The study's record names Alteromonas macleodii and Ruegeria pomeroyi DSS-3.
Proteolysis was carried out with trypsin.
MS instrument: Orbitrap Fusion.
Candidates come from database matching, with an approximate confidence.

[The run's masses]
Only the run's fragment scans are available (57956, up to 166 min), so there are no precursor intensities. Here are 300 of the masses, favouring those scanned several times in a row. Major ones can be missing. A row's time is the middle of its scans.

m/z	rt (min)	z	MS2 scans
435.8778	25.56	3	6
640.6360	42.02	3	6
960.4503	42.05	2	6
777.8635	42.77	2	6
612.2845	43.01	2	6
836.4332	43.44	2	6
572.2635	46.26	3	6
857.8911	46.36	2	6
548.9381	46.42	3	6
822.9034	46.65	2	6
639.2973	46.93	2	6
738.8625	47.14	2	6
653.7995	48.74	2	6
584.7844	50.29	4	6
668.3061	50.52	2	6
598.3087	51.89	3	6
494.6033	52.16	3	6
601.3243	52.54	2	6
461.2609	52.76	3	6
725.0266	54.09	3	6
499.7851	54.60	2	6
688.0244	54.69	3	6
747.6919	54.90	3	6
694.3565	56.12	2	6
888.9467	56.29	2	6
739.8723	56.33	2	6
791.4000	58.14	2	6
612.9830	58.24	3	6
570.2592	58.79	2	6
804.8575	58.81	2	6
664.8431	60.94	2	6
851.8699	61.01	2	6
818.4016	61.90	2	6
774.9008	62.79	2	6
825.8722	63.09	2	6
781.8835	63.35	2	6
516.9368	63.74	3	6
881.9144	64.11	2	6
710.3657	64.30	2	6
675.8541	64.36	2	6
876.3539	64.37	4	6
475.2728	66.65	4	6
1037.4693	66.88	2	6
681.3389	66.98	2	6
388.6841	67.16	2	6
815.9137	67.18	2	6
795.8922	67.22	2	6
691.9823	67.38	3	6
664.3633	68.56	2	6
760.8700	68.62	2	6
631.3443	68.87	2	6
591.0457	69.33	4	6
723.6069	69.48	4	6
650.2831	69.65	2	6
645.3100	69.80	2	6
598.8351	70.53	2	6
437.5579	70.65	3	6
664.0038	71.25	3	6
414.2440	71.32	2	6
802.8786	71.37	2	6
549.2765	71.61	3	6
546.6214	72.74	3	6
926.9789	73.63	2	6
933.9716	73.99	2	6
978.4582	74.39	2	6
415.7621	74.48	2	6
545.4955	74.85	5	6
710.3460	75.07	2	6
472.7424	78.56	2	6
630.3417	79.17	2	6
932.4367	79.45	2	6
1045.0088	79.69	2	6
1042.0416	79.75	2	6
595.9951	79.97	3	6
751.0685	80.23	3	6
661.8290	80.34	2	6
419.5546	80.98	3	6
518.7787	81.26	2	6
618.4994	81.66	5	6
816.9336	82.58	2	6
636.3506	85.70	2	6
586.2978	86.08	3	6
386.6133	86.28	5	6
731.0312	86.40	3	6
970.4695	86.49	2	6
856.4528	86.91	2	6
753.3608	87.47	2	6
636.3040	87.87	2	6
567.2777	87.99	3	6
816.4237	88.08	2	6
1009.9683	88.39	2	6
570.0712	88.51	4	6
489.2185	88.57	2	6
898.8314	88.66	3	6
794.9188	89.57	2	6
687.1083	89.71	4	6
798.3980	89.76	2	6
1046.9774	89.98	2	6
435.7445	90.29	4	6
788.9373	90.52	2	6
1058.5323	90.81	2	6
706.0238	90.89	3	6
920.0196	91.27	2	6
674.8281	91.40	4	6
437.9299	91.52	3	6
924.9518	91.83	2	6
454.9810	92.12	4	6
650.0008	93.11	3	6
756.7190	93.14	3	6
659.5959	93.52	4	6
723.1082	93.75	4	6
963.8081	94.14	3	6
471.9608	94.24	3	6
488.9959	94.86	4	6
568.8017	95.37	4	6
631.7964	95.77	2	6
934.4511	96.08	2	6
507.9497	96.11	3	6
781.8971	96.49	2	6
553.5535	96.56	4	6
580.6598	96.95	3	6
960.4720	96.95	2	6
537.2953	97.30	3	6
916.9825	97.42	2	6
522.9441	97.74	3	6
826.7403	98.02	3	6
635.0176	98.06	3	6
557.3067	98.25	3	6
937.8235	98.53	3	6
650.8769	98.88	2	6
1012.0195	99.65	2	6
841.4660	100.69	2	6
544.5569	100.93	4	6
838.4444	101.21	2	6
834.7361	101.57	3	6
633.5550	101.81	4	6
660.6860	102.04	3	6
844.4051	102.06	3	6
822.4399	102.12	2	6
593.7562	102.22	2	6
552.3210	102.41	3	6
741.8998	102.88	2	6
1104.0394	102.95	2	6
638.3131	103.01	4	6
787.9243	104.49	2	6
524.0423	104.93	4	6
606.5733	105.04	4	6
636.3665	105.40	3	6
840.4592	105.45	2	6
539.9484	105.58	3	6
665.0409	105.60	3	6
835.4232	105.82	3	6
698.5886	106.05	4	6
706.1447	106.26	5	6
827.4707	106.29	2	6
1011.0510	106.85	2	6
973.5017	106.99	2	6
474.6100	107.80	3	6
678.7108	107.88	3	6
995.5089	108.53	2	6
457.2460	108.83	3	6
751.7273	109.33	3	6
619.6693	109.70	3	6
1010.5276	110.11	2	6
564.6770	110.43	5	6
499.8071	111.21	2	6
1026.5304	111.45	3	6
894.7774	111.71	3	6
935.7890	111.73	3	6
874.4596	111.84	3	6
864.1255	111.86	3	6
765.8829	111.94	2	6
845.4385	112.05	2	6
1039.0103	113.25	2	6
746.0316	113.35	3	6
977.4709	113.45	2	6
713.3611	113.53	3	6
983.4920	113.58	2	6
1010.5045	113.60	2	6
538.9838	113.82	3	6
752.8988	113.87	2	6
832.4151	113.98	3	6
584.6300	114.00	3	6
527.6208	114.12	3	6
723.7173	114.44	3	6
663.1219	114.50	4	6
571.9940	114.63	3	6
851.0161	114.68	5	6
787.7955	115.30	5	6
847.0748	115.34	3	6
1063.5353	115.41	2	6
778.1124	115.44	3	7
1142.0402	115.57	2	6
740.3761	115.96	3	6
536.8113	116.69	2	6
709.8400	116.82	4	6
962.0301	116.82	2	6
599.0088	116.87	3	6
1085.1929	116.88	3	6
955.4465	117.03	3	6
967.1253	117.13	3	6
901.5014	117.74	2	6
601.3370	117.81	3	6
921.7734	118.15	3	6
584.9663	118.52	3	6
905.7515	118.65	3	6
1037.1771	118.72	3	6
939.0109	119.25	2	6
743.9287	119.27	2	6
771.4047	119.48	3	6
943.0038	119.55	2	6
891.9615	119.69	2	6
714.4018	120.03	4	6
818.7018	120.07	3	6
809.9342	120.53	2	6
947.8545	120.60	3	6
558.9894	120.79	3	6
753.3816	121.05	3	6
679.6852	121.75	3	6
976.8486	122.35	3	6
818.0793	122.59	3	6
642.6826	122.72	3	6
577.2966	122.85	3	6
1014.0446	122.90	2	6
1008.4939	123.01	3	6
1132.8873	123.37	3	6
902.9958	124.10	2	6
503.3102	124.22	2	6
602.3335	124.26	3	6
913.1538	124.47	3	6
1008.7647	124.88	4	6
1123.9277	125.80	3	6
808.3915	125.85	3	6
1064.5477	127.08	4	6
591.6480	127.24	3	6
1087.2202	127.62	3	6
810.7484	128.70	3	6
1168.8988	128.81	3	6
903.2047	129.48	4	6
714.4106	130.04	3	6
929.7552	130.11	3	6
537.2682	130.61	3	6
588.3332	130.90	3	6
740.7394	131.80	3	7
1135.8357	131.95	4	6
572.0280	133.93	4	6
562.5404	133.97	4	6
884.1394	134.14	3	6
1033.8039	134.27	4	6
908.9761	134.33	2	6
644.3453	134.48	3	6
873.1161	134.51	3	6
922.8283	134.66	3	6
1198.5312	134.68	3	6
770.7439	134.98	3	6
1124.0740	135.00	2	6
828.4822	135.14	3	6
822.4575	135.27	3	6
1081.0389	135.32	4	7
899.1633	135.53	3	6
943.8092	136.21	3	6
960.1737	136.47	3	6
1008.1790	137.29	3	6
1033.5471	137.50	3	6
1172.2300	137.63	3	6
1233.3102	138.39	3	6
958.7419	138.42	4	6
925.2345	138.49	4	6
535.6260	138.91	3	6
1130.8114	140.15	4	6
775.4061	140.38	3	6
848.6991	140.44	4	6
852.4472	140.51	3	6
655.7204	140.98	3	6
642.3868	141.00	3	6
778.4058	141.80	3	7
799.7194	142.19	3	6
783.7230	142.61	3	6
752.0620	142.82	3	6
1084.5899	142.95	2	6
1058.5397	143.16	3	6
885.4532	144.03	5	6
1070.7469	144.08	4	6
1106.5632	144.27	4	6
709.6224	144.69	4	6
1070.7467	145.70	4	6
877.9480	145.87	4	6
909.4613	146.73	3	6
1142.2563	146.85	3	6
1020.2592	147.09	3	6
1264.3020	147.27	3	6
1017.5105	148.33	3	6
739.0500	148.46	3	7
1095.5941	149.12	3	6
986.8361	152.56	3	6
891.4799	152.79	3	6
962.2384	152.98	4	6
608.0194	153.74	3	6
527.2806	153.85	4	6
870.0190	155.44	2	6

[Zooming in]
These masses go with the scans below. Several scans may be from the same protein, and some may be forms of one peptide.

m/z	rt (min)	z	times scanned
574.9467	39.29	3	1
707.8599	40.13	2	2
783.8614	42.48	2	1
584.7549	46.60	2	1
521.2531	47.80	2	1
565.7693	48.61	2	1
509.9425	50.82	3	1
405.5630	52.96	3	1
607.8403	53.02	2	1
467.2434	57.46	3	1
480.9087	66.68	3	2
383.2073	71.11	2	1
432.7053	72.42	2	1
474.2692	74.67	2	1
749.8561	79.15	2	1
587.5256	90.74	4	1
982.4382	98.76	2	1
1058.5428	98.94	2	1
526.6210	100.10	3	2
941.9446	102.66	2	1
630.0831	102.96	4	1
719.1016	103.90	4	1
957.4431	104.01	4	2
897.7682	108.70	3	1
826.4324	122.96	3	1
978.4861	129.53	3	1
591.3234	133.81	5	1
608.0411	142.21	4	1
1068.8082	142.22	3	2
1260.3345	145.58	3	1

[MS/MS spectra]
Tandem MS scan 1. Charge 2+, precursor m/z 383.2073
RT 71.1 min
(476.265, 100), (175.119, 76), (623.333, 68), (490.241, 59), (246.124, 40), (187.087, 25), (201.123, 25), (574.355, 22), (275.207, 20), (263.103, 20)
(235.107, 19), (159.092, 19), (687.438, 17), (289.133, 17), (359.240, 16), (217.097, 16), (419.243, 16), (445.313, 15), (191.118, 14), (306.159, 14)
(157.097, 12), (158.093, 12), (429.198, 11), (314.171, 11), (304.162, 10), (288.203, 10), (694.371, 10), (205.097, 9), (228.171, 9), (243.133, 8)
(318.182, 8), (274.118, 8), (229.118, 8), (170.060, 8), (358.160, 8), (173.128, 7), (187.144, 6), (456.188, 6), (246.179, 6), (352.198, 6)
Fragment assignments:
175.119	y1 +R
306.159	y2 +M
419.243	y3 +L
476.265	y4 +G
623.333	y5 +F
694.371	y6 +A
158.093	y1-NH3
289.133	y2-NH3
318.182	internal FGL
Call: AAFGLMR
Chance of being right: 99%
Protein: Oxidoreductase, short chain dehydrogenase/reductase family (SPO2409, Q5LQS9)

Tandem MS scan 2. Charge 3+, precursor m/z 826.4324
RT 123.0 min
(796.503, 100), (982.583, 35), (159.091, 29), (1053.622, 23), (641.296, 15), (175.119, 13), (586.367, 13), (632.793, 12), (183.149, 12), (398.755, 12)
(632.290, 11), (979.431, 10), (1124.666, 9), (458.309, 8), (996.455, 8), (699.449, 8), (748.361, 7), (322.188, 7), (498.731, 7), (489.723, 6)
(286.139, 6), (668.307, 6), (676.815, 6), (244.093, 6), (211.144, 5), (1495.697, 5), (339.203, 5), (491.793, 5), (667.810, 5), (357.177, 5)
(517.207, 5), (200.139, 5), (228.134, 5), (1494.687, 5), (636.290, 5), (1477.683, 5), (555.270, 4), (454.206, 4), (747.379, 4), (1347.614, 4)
Fragment assignments: none
Call: no reliable match
Part of the spectrum fits: QVEGHTIC[+57.0215]ALGDAAAWPIQGLIR (3+, m/z 826.10): y1 175.119, b2 228.134, b3 357.177, y4 458.309, y5 586.367, y6 699.449, y7 796.503, y8 982.583, b9 996.455, y9 1053.622

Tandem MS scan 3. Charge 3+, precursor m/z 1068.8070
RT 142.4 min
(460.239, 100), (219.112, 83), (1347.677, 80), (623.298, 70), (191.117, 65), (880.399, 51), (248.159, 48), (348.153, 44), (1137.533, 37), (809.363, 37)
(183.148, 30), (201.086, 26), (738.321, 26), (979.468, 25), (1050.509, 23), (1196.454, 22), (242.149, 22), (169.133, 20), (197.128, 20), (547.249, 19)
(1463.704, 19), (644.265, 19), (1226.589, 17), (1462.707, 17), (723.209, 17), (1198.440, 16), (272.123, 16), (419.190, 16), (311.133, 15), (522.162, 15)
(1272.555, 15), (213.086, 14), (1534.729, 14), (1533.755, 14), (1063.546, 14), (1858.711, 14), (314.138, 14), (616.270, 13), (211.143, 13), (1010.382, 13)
Fragment assignments: none
Call: no confident match

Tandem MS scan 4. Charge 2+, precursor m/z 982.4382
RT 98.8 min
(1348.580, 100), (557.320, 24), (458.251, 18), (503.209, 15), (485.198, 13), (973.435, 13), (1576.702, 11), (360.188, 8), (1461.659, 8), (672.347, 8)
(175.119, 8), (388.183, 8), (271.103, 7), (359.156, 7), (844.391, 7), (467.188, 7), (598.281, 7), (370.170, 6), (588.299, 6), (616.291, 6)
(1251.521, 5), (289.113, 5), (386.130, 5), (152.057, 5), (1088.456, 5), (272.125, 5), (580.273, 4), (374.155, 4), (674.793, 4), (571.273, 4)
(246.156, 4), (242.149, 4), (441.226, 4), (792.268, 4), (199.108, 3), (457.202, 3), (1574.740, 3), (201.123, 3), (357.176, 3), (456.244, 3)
Fragment assignments:
175.119	y1 +R
458.251	y3 +PW
557.320	y4 +V
672.347	y5 +D
844.391	y7 +GD
973.435	y8 +E
1088.456	y9 +D
1251.521	y10 +Y
1348.580	y11 +P
674.793	y11^2
1461.659	y12 +I
1576.702	y13 +D
289.113	b4
388.183	b5 +V
503.209	b6 +D
616.291	b7 +I
441.226	y3-NH3
271.103	b4-H2O
370.170	b5-H2O
485.198	b6-H2O
598.281	b7-H2O
360.188	a5
588.299	a7
272.125	internal GVD
359.156	internal SGVD
Call: SGSGVDIPYDEGDDVPWR
Chance of being right: 99%
Protein: Cellulose-binding domain protein (SPO0844, Q5LV58)

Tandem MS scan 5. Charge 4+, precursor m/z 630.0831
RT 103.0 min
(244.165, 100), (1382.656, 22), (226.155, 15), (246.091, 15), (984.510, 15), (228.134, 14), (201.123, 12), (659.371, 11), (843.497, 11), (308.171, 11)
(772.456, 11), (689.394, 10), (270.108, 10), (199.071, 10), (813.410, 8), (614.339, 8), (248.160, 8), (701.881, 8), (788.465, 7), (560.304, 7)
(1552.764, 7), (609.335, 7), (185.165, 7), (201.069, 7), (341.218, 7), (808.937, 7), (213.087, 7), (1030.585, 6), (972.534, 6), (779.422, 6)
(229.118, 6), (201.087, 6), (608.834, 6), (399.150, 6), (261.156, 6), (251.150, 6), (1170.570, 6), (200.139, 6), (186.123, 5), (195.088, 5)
Fragment assignments:
244.165	y2 +PK
614.339	y11^2
813.410	y15^2
246.091	b2 +MN
779.422	b7
226.155	y2-H2O
972.534	b9-NH3
308.171	internal LHG
341.218	internal NLL
399.150	internal PDAD
Call: MNLLLHGIPDADIRNGDTLVDPK
Chance of being right: 60%
Close rivals: something else [40%]
Protein: site-specific DNA-methyltransferase (adenine-specific) (hsdM, Q5LPW6), if the peptide is right

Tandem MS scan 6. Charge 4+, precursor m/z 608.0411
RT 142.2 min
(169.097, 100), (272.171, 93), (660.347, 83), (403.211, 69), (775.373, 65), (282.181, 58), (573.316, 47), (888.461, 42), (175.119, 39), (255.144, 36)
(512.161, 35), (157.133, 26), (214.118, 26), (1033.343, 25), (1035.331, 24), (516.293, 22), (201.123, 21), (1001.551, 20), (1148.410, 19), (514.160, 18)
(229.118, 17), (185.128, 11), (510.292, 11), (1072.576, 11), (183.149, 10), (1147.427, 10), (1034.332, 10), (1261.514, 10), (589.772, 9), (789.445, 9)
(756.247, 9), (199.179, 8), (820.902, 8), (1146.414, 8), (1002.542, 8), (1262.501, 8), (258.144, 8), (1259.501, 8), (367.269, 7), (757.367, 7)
Fragment assignments:
175.119	y1 +R
272.171	y2 +P
403.211	y3 +M
516.293	y4 +L
255.144	y2-NH3
Call: QGLLESM[+15.9949]REFC[+57.0215]EFRNLMPR
Chance of being right: 90%
Protein: DNA topoisomerase 4 subunit B (parE, A0AB36FXV6, Alteromonas macleodii)

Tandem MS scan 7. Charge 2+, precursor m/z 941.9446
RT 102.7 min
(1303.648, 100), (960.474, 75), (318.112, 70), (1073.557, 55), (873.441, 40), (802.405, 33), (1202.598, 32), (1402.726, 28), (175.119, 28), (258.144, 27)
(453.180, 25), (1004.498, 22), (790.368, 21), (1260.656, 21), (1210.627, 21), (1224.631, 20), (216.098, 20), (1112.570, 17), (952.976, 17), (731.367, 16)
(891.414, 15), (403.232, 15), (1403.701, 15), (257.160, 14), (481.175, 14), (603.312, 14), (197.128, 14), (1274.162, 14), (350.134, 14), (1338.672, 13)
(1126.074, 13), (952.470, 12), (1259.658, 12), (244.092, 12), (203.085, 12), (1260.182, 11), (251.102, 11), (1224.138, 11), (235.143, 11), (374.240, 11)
Fragment assignments:
175.119	y1 +R
403.232	y3 +VE
603.312	y5 +AE
731.367	y6 +Q
802.405	y7 +A
873.441	y8 +A
960.474	y9 +S
1073.557	y10 +L
1202.598	y11 +E
1303.648	y12 +T
1402.726	y13 +V
203.085	b2 +MA
318.112	b3 +D
481.175	b4 +Y
453.180	a4
350.134	internal ADY
Call: MADYVTELSAAQAEVER
Chance of being right: 99%
Protein: site-specific DNA-methyltransferase (adenine-specific) (hsdM, Q5LPW6)

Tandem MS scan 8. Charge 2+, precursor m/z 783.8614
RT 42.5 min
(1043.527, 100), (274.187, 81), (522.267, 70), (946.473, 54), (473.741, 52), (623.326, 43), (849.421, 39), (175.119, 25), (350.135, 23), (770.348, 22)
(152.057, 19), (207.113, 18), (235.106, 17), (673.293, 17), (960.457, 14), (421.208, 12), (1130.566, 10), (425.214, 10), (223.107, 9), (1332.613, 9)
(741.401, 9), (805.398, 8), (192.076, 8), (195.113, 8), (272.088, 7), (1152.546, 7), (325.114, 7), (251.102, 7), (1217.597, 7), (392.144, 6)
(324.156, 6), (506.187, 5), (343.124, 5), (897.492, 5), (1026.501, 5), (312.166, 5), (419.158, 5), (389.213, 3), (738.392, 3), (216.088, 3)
Fragment assignments:
175.119	y1 +R
274.187	y2 +V
389.213	y3 +D
623.326	y5 +PH
849.421	y7 +PE
425.214	y7^2
946.473	y8 +P
473.741	y8^2
1043.527	y9 +P
522.267	y9^2
1130.566	y10 +S
1217.597	y11 +S
1332.613	y12 +D
235.106	b2 +YA
350.135	b3 +D
1026.501	y9-NH3
419.158	b4-H2O
506.187	b5-H2O
207.113	a2
195.113	internal PP
324.156	internal PPE
421.208	internal PPPE
673.293	internal PPEPHD
Call: YADSSPPPEPHDVR
Chance of being right: 99%
Protein: site-specific DNA-methyltransferase (adenine-specific) (hsdM, Q5LPW6)

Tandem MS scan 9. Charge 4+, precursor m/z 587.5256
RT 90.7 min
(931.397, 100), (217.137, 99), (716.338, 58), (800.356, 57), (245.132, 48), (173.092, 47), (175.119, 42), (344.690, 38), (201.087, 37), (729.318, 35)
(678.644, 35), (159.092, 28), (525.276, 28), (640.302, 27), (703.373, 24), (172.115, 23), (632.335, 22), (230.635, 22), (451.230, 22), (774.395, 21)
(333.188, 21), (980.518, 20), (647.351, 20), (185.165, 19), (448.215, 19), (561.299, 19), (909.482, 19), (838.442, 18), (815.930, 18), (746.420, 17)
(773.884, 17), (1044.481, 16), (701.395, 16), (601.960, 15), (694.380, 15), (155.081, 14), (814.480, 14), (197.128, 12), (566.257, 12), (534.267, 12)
Fragment assignments:
175.119	y1 +R
230.635	y3^2 +RE
344.690	y5^2 +ID
525.276	y12^3
601.960	y14^3 +DD
640.302	y15^3 +D
678.644	y16^3 +D
716.338	y17^3 +L
201.087	b2 +AE
173.092	a2
Call: AELDDDDC[+57.0215]RELVLDIDRER
Chance of being right: 90%
Protein: site-specific DNA-methyltransferase (adenine-specific) (hsdM, Q5LPW6)

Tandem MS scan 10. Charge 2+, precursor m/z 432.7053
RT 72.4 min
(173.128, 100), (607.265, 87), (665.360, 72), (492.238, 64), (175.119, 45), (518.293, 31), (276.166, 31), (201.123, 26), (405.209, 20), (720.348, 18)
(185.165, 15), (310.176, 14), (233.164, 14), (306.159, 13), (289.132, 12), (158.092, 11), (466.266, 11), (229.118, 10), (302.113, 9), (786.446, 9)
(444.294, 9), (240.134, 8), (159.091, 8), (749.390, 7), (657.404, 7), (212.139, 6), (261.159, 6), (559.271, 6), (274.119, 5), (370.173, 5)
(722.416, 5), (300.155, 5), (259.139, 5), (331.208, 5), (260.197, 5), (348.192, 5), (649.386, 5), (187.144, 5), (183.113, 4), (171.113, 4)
Fragment assignments:
175.119	y1 +R
306.159	y2 +M
492.238	y3 +W
607.265	y4 +D
720.348	y5 +I
158.092	y1-NH3
289.132	y2-NH3
240.134	b3-H2O
159.091	Imm-W
Call: GSIDWMR
Chance of being right: 99%
Protein: site-specific DNA-methyltransferase (adenine-specific) (hsdM, Q5LPW6)
Probable co-eluting peptide: SLFLETR (2+, m/z 433.24): b2 201.123, y2 276.166, b3 348.192, y3 405.209, y4 518.293, y5 665.360

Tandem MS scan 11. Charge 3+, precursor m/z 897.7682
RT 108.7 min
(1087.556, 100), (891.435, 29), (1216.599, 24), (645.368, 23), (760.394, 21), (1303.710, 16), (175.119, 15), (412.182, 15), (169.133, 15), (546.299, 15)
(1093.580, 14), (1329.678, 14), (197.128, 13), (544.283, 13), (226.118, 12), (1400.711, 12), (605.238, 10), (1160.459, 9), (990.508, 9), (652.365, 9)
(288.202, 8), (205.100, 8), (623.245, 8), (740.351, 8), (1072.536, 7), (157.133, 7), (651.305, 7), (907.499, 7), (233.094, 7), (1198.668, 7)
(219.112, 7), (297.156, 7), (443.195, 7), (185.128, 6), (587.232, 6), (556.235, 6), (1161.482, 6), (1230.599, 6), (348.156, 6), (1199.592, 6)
Fragment assignments:
175.119	y1 +R
546.299	y5
645.368	y6 +V
760.394	y7 +D
891.435	y8 +M
990.508	y9 +V
1087.556	y10 +P
544.283	y10^2
1216.599	y11 +E
1329.678	y12 +I
1400.711	y13 +A
233.094	b2 +TM
605.238	b6-H2O
205.100	a2
157.133	internal IA-CO
169.133	internal PV-CO
185.128	internal IA
197.128	internal PV
226.118	internal PQ
297.156	internal PQA
412.182	internal PQAD
443.195	internal PVMD
556.235	internal PQADGS
Call: TMTTGMPQADGSIAIEPVMDVSNVAR
Chance of being right: 90%
Protein: Oxidoreductase, short chain dehydrogenase/reductase family (SPO2409, Q5LQS9)

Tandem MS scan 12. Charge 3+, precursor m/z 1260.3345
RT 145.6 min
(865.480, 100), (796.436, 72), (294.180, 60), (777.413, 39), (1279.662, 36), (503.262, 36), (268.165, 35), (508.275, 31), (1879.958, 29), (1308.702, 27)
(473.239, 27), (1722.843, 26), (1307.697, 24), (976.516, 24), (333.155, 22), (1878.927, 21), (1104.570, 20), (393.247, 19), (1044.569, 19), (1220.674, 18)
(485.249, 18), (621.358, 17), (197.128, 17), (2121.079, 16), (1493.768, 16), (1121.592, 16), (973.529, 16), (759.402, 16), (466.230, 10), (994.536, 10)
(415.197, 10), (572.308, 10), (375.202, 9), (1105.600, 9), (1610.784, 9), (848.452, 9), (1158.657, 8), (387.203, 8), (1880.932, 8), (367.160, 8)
Fragment assignments:
294.180	y2 +FK
393.247	y3 +V
197.128	y3^2
508.275	y4 +D
621.358	y5 +L
865.480	y7 +PF
1121.592	y9 +QQ
1220.674	y10 +V
1307.697	y11 +S
1493.768	y12 +W
1722.843	y14 +ND
1878.927	y16 +GV
333.155	b3 +QGF
503.262	b5 +VA
796.436	b8 +PPV
1279.662	b13
848.452	y7-NH3
976.516	y8-NH3
1104.570	y9-NH3
415.197	b4-NH3
485.249	b5-H2O
268.165	internal VAP
375.202	internal GFVA
473.239	internal PFLD
572.308	internal PFLDV
1308.702	y11 M+1
Call: QGFVAPPVPEGTVPVAIGLAGVNDWSVQQPFLDVFK
Chance of being right: 90%
Protein: Cellulose-binding domain protein (SPO0844, Q5LV58)

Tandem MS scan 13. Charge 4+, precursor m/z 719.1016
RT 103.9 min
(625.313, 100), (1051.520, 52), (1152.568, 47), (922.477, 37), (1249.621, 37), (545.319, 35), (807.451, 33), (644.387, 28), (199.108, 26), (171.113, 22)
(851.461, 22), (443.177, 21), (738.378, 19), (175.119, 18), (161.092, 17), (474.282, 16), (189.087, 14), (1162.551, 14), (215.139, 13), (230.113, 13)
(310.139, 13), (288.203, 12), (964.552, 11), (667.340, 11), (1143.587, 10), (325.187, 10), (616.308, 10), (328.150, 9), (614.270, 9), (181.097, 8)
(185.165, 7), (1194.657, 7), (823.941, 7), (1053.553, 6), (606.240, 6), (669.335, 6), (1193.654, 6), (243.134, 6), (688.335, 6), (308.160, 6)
Fragment assignments: none
Call: not identified

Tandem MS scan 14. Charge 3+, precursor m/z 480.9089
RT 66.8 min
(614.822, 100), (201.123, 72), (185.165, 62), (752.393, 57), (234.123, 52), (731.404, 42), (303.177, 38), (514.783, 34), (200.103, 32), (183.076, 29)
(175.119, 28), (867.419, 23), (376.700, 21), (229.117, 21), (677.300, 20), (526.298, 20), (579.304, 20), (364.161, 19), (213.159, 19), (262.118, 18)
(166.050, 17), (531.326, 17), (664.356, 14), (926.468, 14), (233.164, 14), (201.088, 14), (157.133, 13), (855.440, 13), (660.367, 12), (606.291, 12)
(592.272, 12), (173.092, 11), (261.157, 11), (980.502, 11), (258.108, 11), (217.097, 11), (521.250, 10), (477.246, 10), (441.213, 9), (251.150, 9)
Fragment assignments:
526.298	y4
752.393	y6 +PE
376.700	y6^2
867.419	y7 +D
980.502	y8 +I
200.103	b2 +AQ
183.076	b2-NH3
Call: AQNFIDPEHIEK
Chance of being right: 90%
Protein: site-specific DNA-methyltransferase (adenine-specific) (hsdM, Q5LPW6)

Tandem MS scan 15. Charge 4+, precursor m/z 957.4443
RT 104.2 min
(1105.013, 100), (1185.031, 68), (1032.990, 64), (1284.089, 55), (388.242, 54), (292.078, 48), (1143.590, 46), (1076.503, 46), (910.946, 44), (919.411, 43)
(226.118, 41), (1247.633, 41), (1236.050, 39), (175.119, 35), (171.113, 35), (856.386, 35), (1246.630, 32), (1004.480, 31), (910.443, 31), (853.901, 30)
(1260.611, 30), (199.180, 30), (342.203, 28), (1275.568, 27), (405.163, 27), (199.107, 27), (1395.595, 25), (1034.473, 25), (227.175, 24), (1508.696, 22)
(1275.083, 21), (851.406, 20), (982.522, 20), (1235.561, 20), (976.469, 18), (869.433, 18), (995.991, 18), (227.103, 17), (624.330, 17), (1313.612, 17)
Fragment assignments:
175.119	y1 +R
388.242	y3 +GR
853.901	y14^2
910.443	y15^2 +L
1004.480	y17^2 +GM
1032.990	y18^2 +G
1076.503	y19^2 +S
1105.013	y20^2 +G
1185.031	y21^2 +C[+57.0215]
1235.561	y22^2 +T
1284.089	y23^2 +P
856.386	y23^3
227.175	b2 +IL
342.203	b3 +D
624.330	b6 +PQG
869.433	b9 +GTS
982.522	b10 +L
1260.611	b12 +YD
1275.083	y23-H2O^2
1275.568	y23-NH3^2
199.180	a2
171.113	internal PT-CO
199.107	internal PT
226.118	internal PQ
910.946	y15^2 M+1
Call: ILDPQGGTSLYDPTC[+57.0215]GSGGMLNQGYEYALQHDGRR
Chance of being right: 90%
Protein: site-specific DNA-methyltransferase (adenine-specific) (hsdM, Q5LPW6)

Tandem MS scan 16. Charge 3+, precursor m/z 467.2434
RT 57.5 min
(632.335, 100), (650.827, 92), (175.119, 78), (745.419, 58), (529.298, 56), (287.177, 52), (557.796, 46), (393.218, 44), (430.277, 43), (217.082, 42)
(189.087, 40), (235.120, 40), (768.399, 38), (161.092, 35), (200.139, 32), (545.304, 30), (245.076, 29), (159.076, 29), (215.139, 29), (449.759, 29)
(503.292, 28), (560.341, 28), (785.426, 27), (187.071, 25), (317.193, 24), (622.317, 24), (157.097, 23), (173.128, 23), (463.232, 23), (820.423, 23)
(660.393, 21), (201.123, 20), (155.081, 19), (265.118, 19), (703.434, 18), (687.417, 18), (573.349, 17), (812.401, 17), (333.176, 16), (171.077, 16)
Fragment assignments:
175.119	y1 +R
573.349	y4 +ERL
287.177	y4^2
785.426	y6 +PD
393.218	y6^2
449.759	y7^2 +I
557.796	y9^2 +SE
622.317	y10^2 +E
650.827	y11^2 +G
157.097	b2 +VG
768.399	y6-NH3
Call: VGESEIPDERLR
Chance of being right: 99%
Protein: site-specific DNA-methyltransferase (adenine-specific) (hsdM, Q5LPW6)

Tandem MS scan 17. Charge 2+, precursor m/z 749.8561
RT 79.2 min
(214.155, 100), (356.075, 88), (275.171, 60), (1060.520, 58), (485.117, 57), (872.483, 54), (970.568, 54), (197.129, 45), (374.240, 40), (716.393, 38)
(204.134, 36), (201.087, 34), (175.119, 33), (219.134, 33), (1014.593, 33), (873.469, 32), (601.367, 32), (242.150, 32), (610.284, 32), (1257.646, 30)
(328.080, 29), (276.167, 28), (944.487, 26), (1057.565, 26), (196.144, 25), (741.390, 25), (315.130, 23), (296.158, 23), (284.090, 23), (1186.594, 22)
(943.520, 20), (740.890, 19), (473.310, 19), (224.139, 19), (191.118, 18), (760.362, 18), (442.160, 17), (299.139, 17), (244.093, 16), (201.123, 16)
Fragment assignments:
175.119	y1 +R
276.167	y2 +T
760.362	y7
944.487	y9 +AL
1057.565	y10 +L
442.160	b3 +YYD
299.139	a2
Call: YYDLALSANPDTR
Chance of being right: 90%
Protein: Cellulose-binding domain protein (SPO0844, Q5LV58)
Probable co-eluting peptide: QIAENAGVDGAVVAGK (2+, m/z 749.89): y2 204.134, b2 242.150, y3 275.171, y4 374.240, y5 473.310, y7 601.367, y8 716.393, y10 872.483, y11 943.520, y14 1257.646

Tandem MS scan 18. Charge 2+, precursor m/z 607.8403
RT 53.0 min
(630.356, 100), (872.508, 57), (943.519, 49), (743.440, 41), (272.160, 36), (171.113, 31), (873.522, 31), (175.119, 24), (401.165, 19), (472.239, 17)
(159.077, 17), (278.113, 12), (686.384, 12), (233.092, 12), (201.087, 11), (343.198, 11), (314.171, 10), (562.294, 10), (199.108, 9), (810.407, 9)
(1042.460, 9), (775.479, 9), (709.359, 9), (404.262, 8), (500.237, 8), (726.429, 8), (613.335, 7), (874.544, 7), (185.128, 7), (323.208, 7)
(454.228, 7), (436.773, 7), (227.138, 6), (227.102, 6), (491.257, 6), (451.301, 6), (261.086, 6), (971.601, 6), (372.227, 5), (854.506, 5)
Fragment assignments:
175.119	y1 +R
404.262	y3 +TK
630.356	y5 +PE
743.440	y6 +L
372.227	y6^2
943.519	y8 +AE
159.077	b2 +TG
272.160	b3 +L
343.198	b4 +A
472.239	b5 +E
613.335	y5-NH3
454.228	b5-H2O
171.113	internal GL
185.128	internal LA
199.108	internal PE-CO
201.087	internal AE
227.102	internal PE
314.171	internal LAE
Call: TGLAELPETKR
Chance of being right: 99%
Protein: site-specific DNA-methyltransferase (adenine-specific) (hsdM, Q5LPW6)

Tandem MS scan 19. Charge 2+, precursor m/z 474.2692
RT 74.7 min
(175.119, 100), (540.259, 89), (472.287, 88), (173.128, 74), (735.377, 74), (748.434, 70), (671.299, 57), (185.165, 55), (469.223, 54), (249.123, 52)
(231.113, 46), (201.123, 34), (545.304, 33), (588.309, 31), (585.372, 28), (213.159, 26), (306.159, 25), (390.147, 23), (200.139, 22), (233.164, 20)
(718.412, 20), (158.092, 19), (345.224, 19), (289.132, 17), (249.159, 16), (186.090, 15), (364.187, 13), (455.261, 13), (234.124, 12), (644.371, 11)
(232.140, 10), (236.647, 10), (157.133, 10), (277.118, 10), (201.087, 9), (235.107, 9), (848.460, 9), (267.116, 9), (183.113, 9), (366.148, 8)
Fragment assignments:
175.119	y1 +R
588.309	y5
735.377	y6 +F
848.460	y7 +L
213.159	b2 +VL
158.092	y1-NH3
185.165	a2
Call: VLFINADR
Chance of being right: 99%
Protein: site-specific DNA-methyltransferase (adenine-specific) (hsdM, Q5LPW6)
Probable co-eluting peptide: SLYLPVTR (2+, m/z 474.78): b2 201.123, b3 364.187, y4 472.287, y5 585.372, y6 748.434

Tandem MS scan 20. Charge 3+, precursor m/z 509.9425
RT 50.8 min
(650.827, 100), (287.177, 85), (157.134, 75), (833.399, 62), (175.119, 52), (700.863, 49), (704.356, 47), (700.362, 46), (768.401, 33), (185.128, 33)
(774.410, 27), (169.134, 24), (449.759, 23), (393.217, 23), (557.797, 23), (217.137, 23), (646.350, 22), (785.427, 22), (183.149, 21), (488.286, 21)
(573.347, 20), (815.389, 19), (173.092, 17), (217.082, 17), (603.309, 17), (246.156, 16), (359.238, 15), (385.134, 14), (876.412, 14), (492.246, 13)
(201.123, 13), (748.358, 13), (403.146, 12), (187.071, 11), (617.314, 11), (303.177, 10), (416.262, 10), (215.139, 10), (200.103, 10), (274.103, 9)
Relative to scan 16, this peptide measures about 128.10 Da heavier. The peaks in common include that scan's y1, y4, y4^2, y6, y6^2, y7^2, y9^2 and y11^2.
Fragment assignments:
175.119	y1 +R
573.347	y4 +ERL
287.177	y4^2
785.427	y6 +PD
393.217	y6^2
449.759	y7^2 +I
557.797	y9^2 +SE
650.827	y11^2 +GE
700.362	y12^2 +V
768.401	y6-NH3
274.103	internal GES
403.146	internal GESE
700.863	y12^2 M+1
Call: KVGESEIPDERLR
Chance of being right: 99%
Protein: site-specific DNA-methyltransferase (adenine-specific) (hsdM, Q5LPW6)
Probable co-eluting peptide: ALETDEIAR (2+, m/z 509.26): b2 185.128, y2 246.156, y3 359.238, y4 488.286, y5 603.309, y6 704.356, y7 833.399

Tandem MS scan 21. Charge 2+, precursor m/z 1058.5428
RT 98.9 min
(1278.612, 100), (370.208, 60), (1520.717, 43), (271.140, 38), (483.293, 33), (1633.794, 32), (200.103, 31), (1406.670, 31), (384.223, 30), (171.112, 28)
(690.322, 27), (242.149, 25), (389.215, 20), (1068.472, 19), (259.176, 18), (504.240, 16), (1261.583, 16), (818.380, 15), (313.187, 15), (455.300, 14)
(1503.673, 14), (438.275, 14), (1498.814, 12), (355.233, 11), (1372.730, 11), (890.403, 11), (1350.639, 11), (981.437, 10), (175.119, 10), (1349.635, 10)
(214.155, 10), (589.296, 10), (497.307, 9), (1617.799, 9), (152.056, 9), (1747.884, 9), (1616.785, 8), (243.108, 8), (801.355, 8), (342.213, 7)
Fragment assignments:
389.215	y4
504.240	y5 +D
690.322	y6 +W
818.380	y7 +Q
981.437	y8 +Y
1068.472	y9 +S
1278.612	y11 +PL
1349.635	y12 +A
1406.670	y13 +G
1520.717	y14 +N
1633.794	y15 +I
171.112	b2 +VA
242.149	b3 +A
370.208	b4 +Q
483.293	b5 +I
801.355	y7-NH3
1261.583	y11-NH3
1503.673	y14-NH3
1616.785	y15-NH3
214.155	a3
342.213	a4
455.300	a5
200.103	internal AQ
243.108	internal NGA
271.140	internal AAQ
313.187	internal AQI
355.233	internal QII
384.223	internal AAQI
589.296	internal PLSYQ
1350.639	y12 M+1
1617.799	y15-NH3 M+1
Call: VAAQIINGAPLSYQWDNGAK
Chance of being right: 99%
Protein: Cellulose-binding domain protein (SPO0844, Q5LV58)

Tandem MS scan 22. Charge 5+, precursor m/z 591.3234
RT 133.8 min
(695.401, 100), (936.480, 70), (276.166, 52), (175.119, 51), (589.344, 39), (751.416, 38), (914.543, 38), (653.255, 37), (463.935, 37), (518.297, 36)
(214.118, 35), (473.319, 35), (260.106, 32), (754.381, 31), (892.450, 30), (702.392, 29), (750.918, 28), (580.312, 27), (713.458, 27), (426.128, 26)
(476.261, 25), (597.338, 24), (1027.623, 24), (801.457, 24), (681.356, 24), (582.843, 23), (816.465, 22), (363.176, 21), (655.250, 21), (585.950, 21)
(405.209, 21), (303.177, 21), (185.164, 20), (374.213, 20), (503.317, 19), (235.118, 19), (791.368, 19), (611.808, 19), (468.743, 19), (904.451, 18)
Fragment assignments: none
Call: not identified
Part of the spectrum fits: VC[+57.0215]LPHPEIFQVLEPGAHLLVNDGKIR (5+, m/z 591.12): y1 175.119, b2 260.106, y4 473.319, y6 702.392, y7 801.457, y8 914.543, y9 1027.623

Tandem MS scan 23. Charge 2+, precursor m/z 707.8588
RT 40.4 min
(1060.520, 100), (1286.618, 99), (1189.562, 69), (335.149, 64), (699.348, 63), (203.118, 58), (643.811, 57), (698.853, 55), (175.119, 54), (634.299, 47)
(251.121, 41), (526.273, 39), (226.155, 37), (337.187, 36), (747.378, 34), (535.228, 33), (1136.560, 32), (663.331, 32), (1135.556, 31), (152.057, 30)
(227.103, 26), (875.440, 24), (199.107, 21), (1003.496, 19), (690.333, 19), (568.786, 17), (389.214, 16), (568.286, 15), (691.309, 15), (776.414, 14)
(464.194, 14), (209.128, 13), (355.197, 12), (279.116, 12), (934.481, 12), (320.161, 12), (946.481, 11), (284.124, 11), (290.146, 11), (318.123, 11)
Fragment assignments:
175.119	y1 +R
335.149	y2 +C[+57.0215]
464.194	y3 +E
535.228	y4 +A
634.299	y5 +V
747.378	y6 +I
875.440	y7 +Q
946.481	y8 +A
1003.496	y9 +G
1060.520	y10 +G
1189.562	y11 +E
1286.618	y12 +P
643.811	y12^2
226.155	b2 +KP
355.197	b3 +E
318.123	y2-NH3
209.128	b2-NH3
337.187	b3-H2O
698.853	p-H2O^2
699.348	p-NH3^2
199.107	internal PE-CO
227.103	internal PE
284.124	internal PEG
Call: KPEGGAQIVAEC[+57.0215]R
Chance of being right: 99%
Protein: Thioesterase family protein (SPO1688, Q5LSS8)
Probable co-eluting peptide: FMSNGTLHHVDR (2+, m/z 707.34): b2 279.116, y2 290.146, y3 389.214, y4 526.273, y5 663.331, y6 776.414, y8 934.481, y10 1135.556

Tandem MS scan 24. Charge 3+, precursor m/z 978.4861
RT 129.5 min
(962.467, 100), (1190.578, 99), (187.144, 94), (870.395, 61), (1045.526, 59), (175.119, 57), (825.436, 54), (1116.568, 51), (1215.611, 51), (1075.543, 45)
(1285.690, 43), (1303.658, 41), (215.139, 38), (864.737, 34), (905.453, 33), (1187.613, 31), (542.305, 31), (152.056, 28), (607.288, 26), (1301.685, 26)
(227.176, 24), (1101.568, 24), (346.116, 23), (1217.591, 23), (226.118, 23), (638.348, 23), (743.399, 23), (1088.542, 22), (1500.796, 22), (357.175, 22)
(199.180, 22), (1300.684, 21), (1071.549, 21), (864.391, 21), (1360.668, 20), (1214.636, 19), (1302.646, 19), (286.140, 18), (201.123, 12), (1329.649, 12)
Fragment assignments:
175.119	y1 +R
607.288	y5
905.453	y8 +NAL
962.467	y9 +G
1075.543	y10 +I
1190.578	y11 +D
1303.658	y12 +I
215.139	b2 +TI
743.399	b7
1101.568	b10 +PFN
1214.636	b11 +I
1285.690	b12 +A
187.144	a2
201.123	internal IS
286.140	internal LDG
346.116	internal C[+57.0215]GQ
357.175	internal QID
Call: TISLDGRPFNIAC[+57.0215]GQIDIGNALTEMAR
Chance of being right: 90%
Protein: Oxidoreductase, short chain dehydrogenase/reductase family (SPO2409, Q5LQS9)

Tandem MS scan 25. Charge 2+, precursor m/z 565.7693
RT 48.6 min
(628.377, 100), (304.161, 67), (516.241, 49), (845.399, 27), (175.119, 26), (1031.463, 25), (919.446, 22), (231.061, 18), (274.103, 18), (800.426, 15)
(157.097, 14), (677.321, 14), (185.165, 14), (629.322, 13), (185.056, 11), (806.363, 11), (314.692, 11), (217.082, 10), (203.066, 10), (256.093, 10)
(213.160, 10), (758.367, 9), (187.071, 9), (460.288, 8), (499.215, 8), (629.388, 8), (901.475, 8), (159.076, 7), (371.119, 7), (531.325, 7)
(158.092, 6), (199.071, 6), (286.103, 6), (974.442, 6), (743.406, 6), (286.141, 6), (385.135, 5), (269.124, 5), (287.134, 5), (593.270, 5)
Relative to scan 16, the neutral mass is about 269.18 Da lighter. The peaks in common include scan 16's b2 and y1. Shifted by that mass: that scan's y4 to 304.161 (y2 here), y6 to 516.241 (y4 here).
Fragment assignments:
175.119	y1 +R
304.161	y2 +E
516.241	y4 +PD
629.322	y5 +I
758.367	y6 +E
845.399	y7 +S
974.442	y8 +E
1031.463	y9 +G
157.097	b2 +VG
286.141	b3 +E
158.092	y1-NH3
287.134	y2-NH3
499.215	y4-NH3
159.076	internal GE-CO
187.071	internal GE
199.071	internal ES-H2O
217.082	internal ES
256.093	internal GES-H2O
274.103	internal GES
Call: VGESEIPDER
Chance of being right: 99%
Protein: site-specific DNA-methyltransferase (adenine-specific) (hsdM, Q5LPW6)
Probable co-eluting peptide: DDTGDPATAIR (2+, m/z 566.27): b2 231.061, y4 460.288, y5 531.325, y6 628.377, y7 743.406, y8 800.426, y9 901.475

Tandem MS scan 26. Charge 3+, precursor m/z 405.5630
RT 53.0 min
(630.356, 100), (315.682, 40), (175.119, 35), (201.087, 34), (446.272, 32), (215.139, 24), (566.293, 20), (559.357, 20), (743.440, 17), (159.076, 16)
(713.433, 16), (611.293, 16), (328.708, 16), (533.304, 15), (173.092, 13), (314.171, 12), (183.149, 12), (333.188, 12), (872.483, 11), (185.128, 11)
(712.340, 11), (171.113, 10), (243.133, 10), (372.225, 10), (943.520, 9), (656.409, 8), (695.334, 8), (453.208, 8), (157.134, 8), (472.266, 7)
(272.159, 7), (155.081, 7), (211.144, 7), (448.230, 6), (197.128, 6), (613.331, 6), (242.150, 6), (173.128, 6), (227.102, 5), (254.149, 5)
The same neutral mass as scan 18, in a different charge state and at about the same time. The peaks in common include that scan's b2, b3, y1, y5, y6, y6^2 and y8.
Fragment assignments:
175.119	y1 +R
533.304	y4 +ETK
630.356	y5 +P
315.682	y5^2
743.440	y6 +L
372.225	y6^2
872.483	y7 +E
943.520	y8 +A
472.266	y8^2
159.076	b2 +TG
272.159	b3 +L
613.331	y5-NH3
254.149	b3-H2O
157.134	internal LA-CO
171.113	internal GL
173.092	internal AE-CO
183.149	internal LP-CO
185.128	internal LA
201.087	internal AE
211.144	internal LP
215.139	internal EL-CO
227.102	internal PE
242.150	internal GLA
243.133	internal EL
314.171	internal LAE
Call: TGLAELPETKR
Chance of being right: 99%
Protein: site-specific DNA-methyltransferase (adenine-specific) (hsdM, Q5LPW6)

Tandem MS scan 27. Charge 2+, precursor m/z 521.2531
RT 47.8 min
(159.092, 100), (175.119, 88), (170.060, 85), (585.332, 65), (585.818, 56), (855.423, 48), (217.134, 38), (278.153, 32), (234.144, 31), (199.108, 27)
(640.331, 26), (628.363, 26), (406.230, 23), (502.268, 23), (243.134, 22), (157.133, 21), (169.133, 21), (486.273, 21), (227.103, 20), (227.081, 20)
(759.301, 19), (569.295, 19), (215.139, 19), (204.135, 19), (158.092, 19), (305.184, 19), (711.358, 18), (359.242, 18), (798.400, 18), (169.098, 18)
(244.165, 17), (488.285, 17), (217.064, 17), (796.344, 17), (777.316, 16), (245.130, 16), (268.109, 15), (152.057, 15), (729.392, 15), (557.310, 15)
Fragment assignments:
234.144	y2 +SK
305.184	y3 +A
406.230	y4 +T
569.295	y5 +Y
640.331	y6 +A
798.400	y8 +SA
855.423	y9 +G
159.092	Imm-W
Call: WGSAAYTASK
Chance of being right: 99%
Protein: Oxidoreductase, short chain dehydrogenase/reductase family (SPO2409, Q5LQS9)

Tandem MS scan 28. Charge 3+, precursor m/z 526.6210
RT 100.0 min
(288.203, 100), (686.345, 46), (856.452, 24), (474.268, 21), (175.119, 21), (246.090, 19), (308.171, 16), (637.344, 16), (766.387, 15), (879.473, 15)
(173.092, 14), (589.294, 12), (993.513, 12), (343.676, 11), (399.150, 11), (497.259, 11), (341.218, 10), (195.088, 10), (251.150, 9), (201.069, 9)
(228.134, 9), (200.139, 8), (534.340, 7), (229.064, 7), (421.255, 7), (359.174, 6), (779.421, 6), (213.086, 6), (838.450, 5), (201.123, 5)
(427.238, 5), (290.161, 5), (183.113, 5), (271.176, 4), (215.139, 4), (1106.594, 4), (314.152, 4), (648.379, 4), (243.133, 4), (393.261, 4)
Fragment assignments:
175.119	y1 +R
288.203	y2 +I
474.268	y4 +AD
589.294	y5 +D
686.345	y6 +P
343.676	y6^2
856.452	y8 +GI
993.513	y9 +H
497.259	y9^2
1106.594	y10 +L
246.090	b2 +MN
359.174	b3 +L
779.421	b7
271.176	y2-NH3
229.064	b2-NH3
195.088	internal HG
200.139	internal NL-CO
213.086	internal PD
228.134	internal NL
251.150	internal LH
308.171	internal LHG
341.218	internal NLL
399.150	internal PDAD
421.255	internal LLHG
Call: MNLLLHGIPDADIR
Chance of being right: 99%
Protein: site-specific DNA-methyltransferase (adenine-specific) (hsdM, Q5LPW6)

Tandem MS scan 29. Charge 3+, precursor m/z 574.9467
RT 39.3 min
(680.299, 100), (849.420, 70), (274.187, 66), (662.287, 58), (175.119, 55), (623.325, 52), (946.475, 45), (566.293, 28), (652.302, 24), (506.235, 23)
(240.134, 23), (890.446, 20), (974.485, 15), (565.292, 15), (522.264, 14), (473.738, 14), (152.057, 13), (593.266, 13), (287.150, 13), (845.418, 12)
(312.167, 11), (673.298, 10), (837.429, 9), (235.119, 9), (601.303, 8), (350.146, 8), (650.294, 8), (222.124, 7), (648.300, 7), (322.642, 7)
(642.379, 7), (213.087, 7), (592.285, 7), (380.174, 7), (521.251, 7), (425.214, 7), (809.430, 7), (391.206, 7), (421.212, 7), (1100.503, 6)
Compared with scan 8, the neutral mass is about 156.11 Da heavier. The peaks in common include that scan's y1, y2, y5, y7, y7^2, y8, y8^2 and y9^2. Moved by the same mass: that scan's b2 to 391.206 (b3 here), b3 to 506.235 (b4 here).
Fragment assignments:
175.119	y1 +R
274.187	y2 +V
623.325	y5 +PHD
312.167	y5^2
849.420	y7 +PE
425.214	y7^2
946.475	y8 +P
473.738	y8^2
522.264	y9^2 +P
391.206	b3 +RYA
506.235	b4 +D
593.266	b5 +S
680.299	b6 +S
1100.503	b10
662.287	b6-H2O
380.174	b7-H2O^2
652.302	a6
235.119	internal PH
350.146	internal PHD
673.298	internal PPEPHD
Call: RYADSSPPPEPHDVR
Chance of being right: 99%
Protein: site-specific DNA-methyltransferase (adenine-specific) (hsdM, Q5LPW6)

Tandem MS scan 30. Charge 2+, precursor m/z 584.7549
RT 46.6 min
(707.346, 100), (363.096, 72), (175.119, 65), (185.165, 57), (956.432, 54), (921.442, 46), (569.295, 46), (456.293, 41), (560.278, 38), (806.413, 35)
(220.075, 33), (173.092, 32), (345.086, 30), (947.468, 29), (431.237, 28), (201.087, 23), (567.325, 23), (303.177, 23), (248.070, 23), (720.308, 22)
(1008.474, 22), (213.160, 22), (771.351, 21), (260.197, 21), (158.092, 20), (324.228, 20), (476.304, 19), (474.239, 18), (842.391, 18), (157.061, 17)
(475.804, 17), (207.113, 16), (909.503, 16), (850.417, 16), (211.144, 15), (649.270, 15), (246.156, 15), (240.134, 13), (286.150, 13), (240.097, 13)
Fragment assignments:
175.119	y1 +R
303.177	y2 +Q
431.237	y3 +Q
560.278	y4 +E
707.346	y5 +F
806.413	y6 +V
921.442	y7 +D
1008.474	y8 +S
248.070	b2 +C[+57.0215]S
363.096	b3 +D
158.092	y1-NH3
286.150	y2-NH3
345.086	b3-H2O
220.075	a2
Call: C[+57.0215]SDVFEQQR
Chance of being right: 99%
Protein: site-specific DNA-methyltransferase (adenine-specific) (hsdM, Q5LPW6)
Probable co-eluting peptide: LVNASDHWAR (2+, m/z 584.80): b2 213.160, y2 246.156, y4 569.295, y6 771.351, y7 842.391, y8 956.432

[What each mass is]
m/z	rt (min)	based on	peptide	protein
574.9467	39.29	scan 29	RYADSSPPPEPHDVR	hsdM
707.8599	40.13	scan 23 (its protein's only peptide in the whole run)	KPEGGAQIVAEC[+57.0215]R	Thioesterase family protein (Q5LSS8) (rests on one peptide)
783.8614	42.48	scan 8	YADSSPPPEPHDVR	hsdM
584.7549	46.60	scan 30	C[+57.0215]SDVFEQQR	hsdM
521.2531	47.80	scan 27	WGSAAYTASK	Oxidoreductase, short chain dehydrogenase/reductase family (Q5LQS9)
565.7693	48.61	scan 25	VGESEIPDER	hsdM
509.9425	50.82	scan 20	KVGESEIPDERLR	hsdM
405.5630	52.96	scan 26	TGLAELPETKR	hsdM
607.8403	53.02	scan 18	TGLAELPETKR	hsdM
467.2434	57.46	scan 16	VGESEIPDERLR	hsdM
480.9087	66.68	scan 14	AQNFIDPEHIEK	hsdM
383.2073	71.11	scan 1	AAFGLMR	Oxidoreductase, short chain dehydrogenase/reductase family (Q5LQS9)
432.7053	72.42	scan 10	GSIDWMR	hsdM
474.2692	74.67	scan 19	VLFINADR	hsdM
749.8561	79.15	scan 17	YYDLALSANPDTR	Cellulose-binding domain protein (Q5LV58)
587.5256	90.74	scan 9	AELDDDDC[+57.0215]RELVLDIDRER	hsdM
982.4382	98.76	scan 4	SGSGVDIPYDEGDDVPWR	Cellulose-binding domain protein (Q5LV58)
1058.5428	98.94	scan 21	VAAQIINGAPLSYQWDNGAK	Cellulose-binding domain protein (Q5LV58)
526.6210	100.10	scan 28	MNLLLHGIPDADIR	hsdM
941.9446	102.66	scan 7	MADYVTELSAAQAEVER	hsdM
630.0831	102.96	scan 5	MNLLLHGIPDADIRNGDTLVDPK (uncertain)	hsdM, if the peptide is right
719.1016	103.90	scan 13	no label	-
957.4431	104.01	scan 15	ILDPQGGTSLYDPTC[+57.0215]GSGGMLNQGYEYALQHDGRR	hsdM
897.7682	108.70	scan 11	TMTTGMPQADGSIAIEPVMDVSNVAR	Oxidoreductase, short chain dehydrogenase/reductase family (Q5LQS9)
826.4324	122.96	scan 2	no label	-
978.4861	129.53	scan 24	TISLDGRPFNIAC[+57.0215]GQIDIGNALTEMAR	Oxidoreductase, short chain dehydrogenase/reductase family (Q5LQS9)
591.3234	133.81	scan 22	no label	-
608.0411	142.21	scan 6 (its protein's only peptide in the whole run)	QGLLESM[+15.9949]REFC[+57.0215]EFRNLMPR	parE (rests on one peptide)
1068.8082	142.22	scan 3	no label	-
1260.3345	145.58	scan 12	QGFVAPPVPEGTVPVAIGLAGVNDWSVQQPFLDVFK	Cellulose-binding domain protein (Q5LV58)

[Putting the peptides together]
- Scans 1, 11, 24 and 27: 4 peptides of Oxidoreductase, short chain dehydrogenase/reductase family (SPO2409, Q5LQS9). These scans cover residues 127-133, 155-164 and 173-225 of its 255 residues.
- Scans 4, 12, 17 and 21: 4 peptides of Cellulose-binding domain protein (SPO0844, Q5LV58). These scans cover residues 37-56, 98-110, 122-139 and 297-332 of its 845 residues.
- Scans 7, 8, 9, 10, 14, 15, 16, 18, 19, 20, 25, 26, 28, 29 and 30: 14 peptides of site-specific DNA-methyltransferase (adenine-specific) (hsdM, Q5LPW6). These scans cover residues 47-55, 136-148, 205-239, 257-270, 408-415, 422-433, 468-482, 562-572, 671-687, 754-760 and 827-845 of its 900 residues. Scan 5 may belong here too.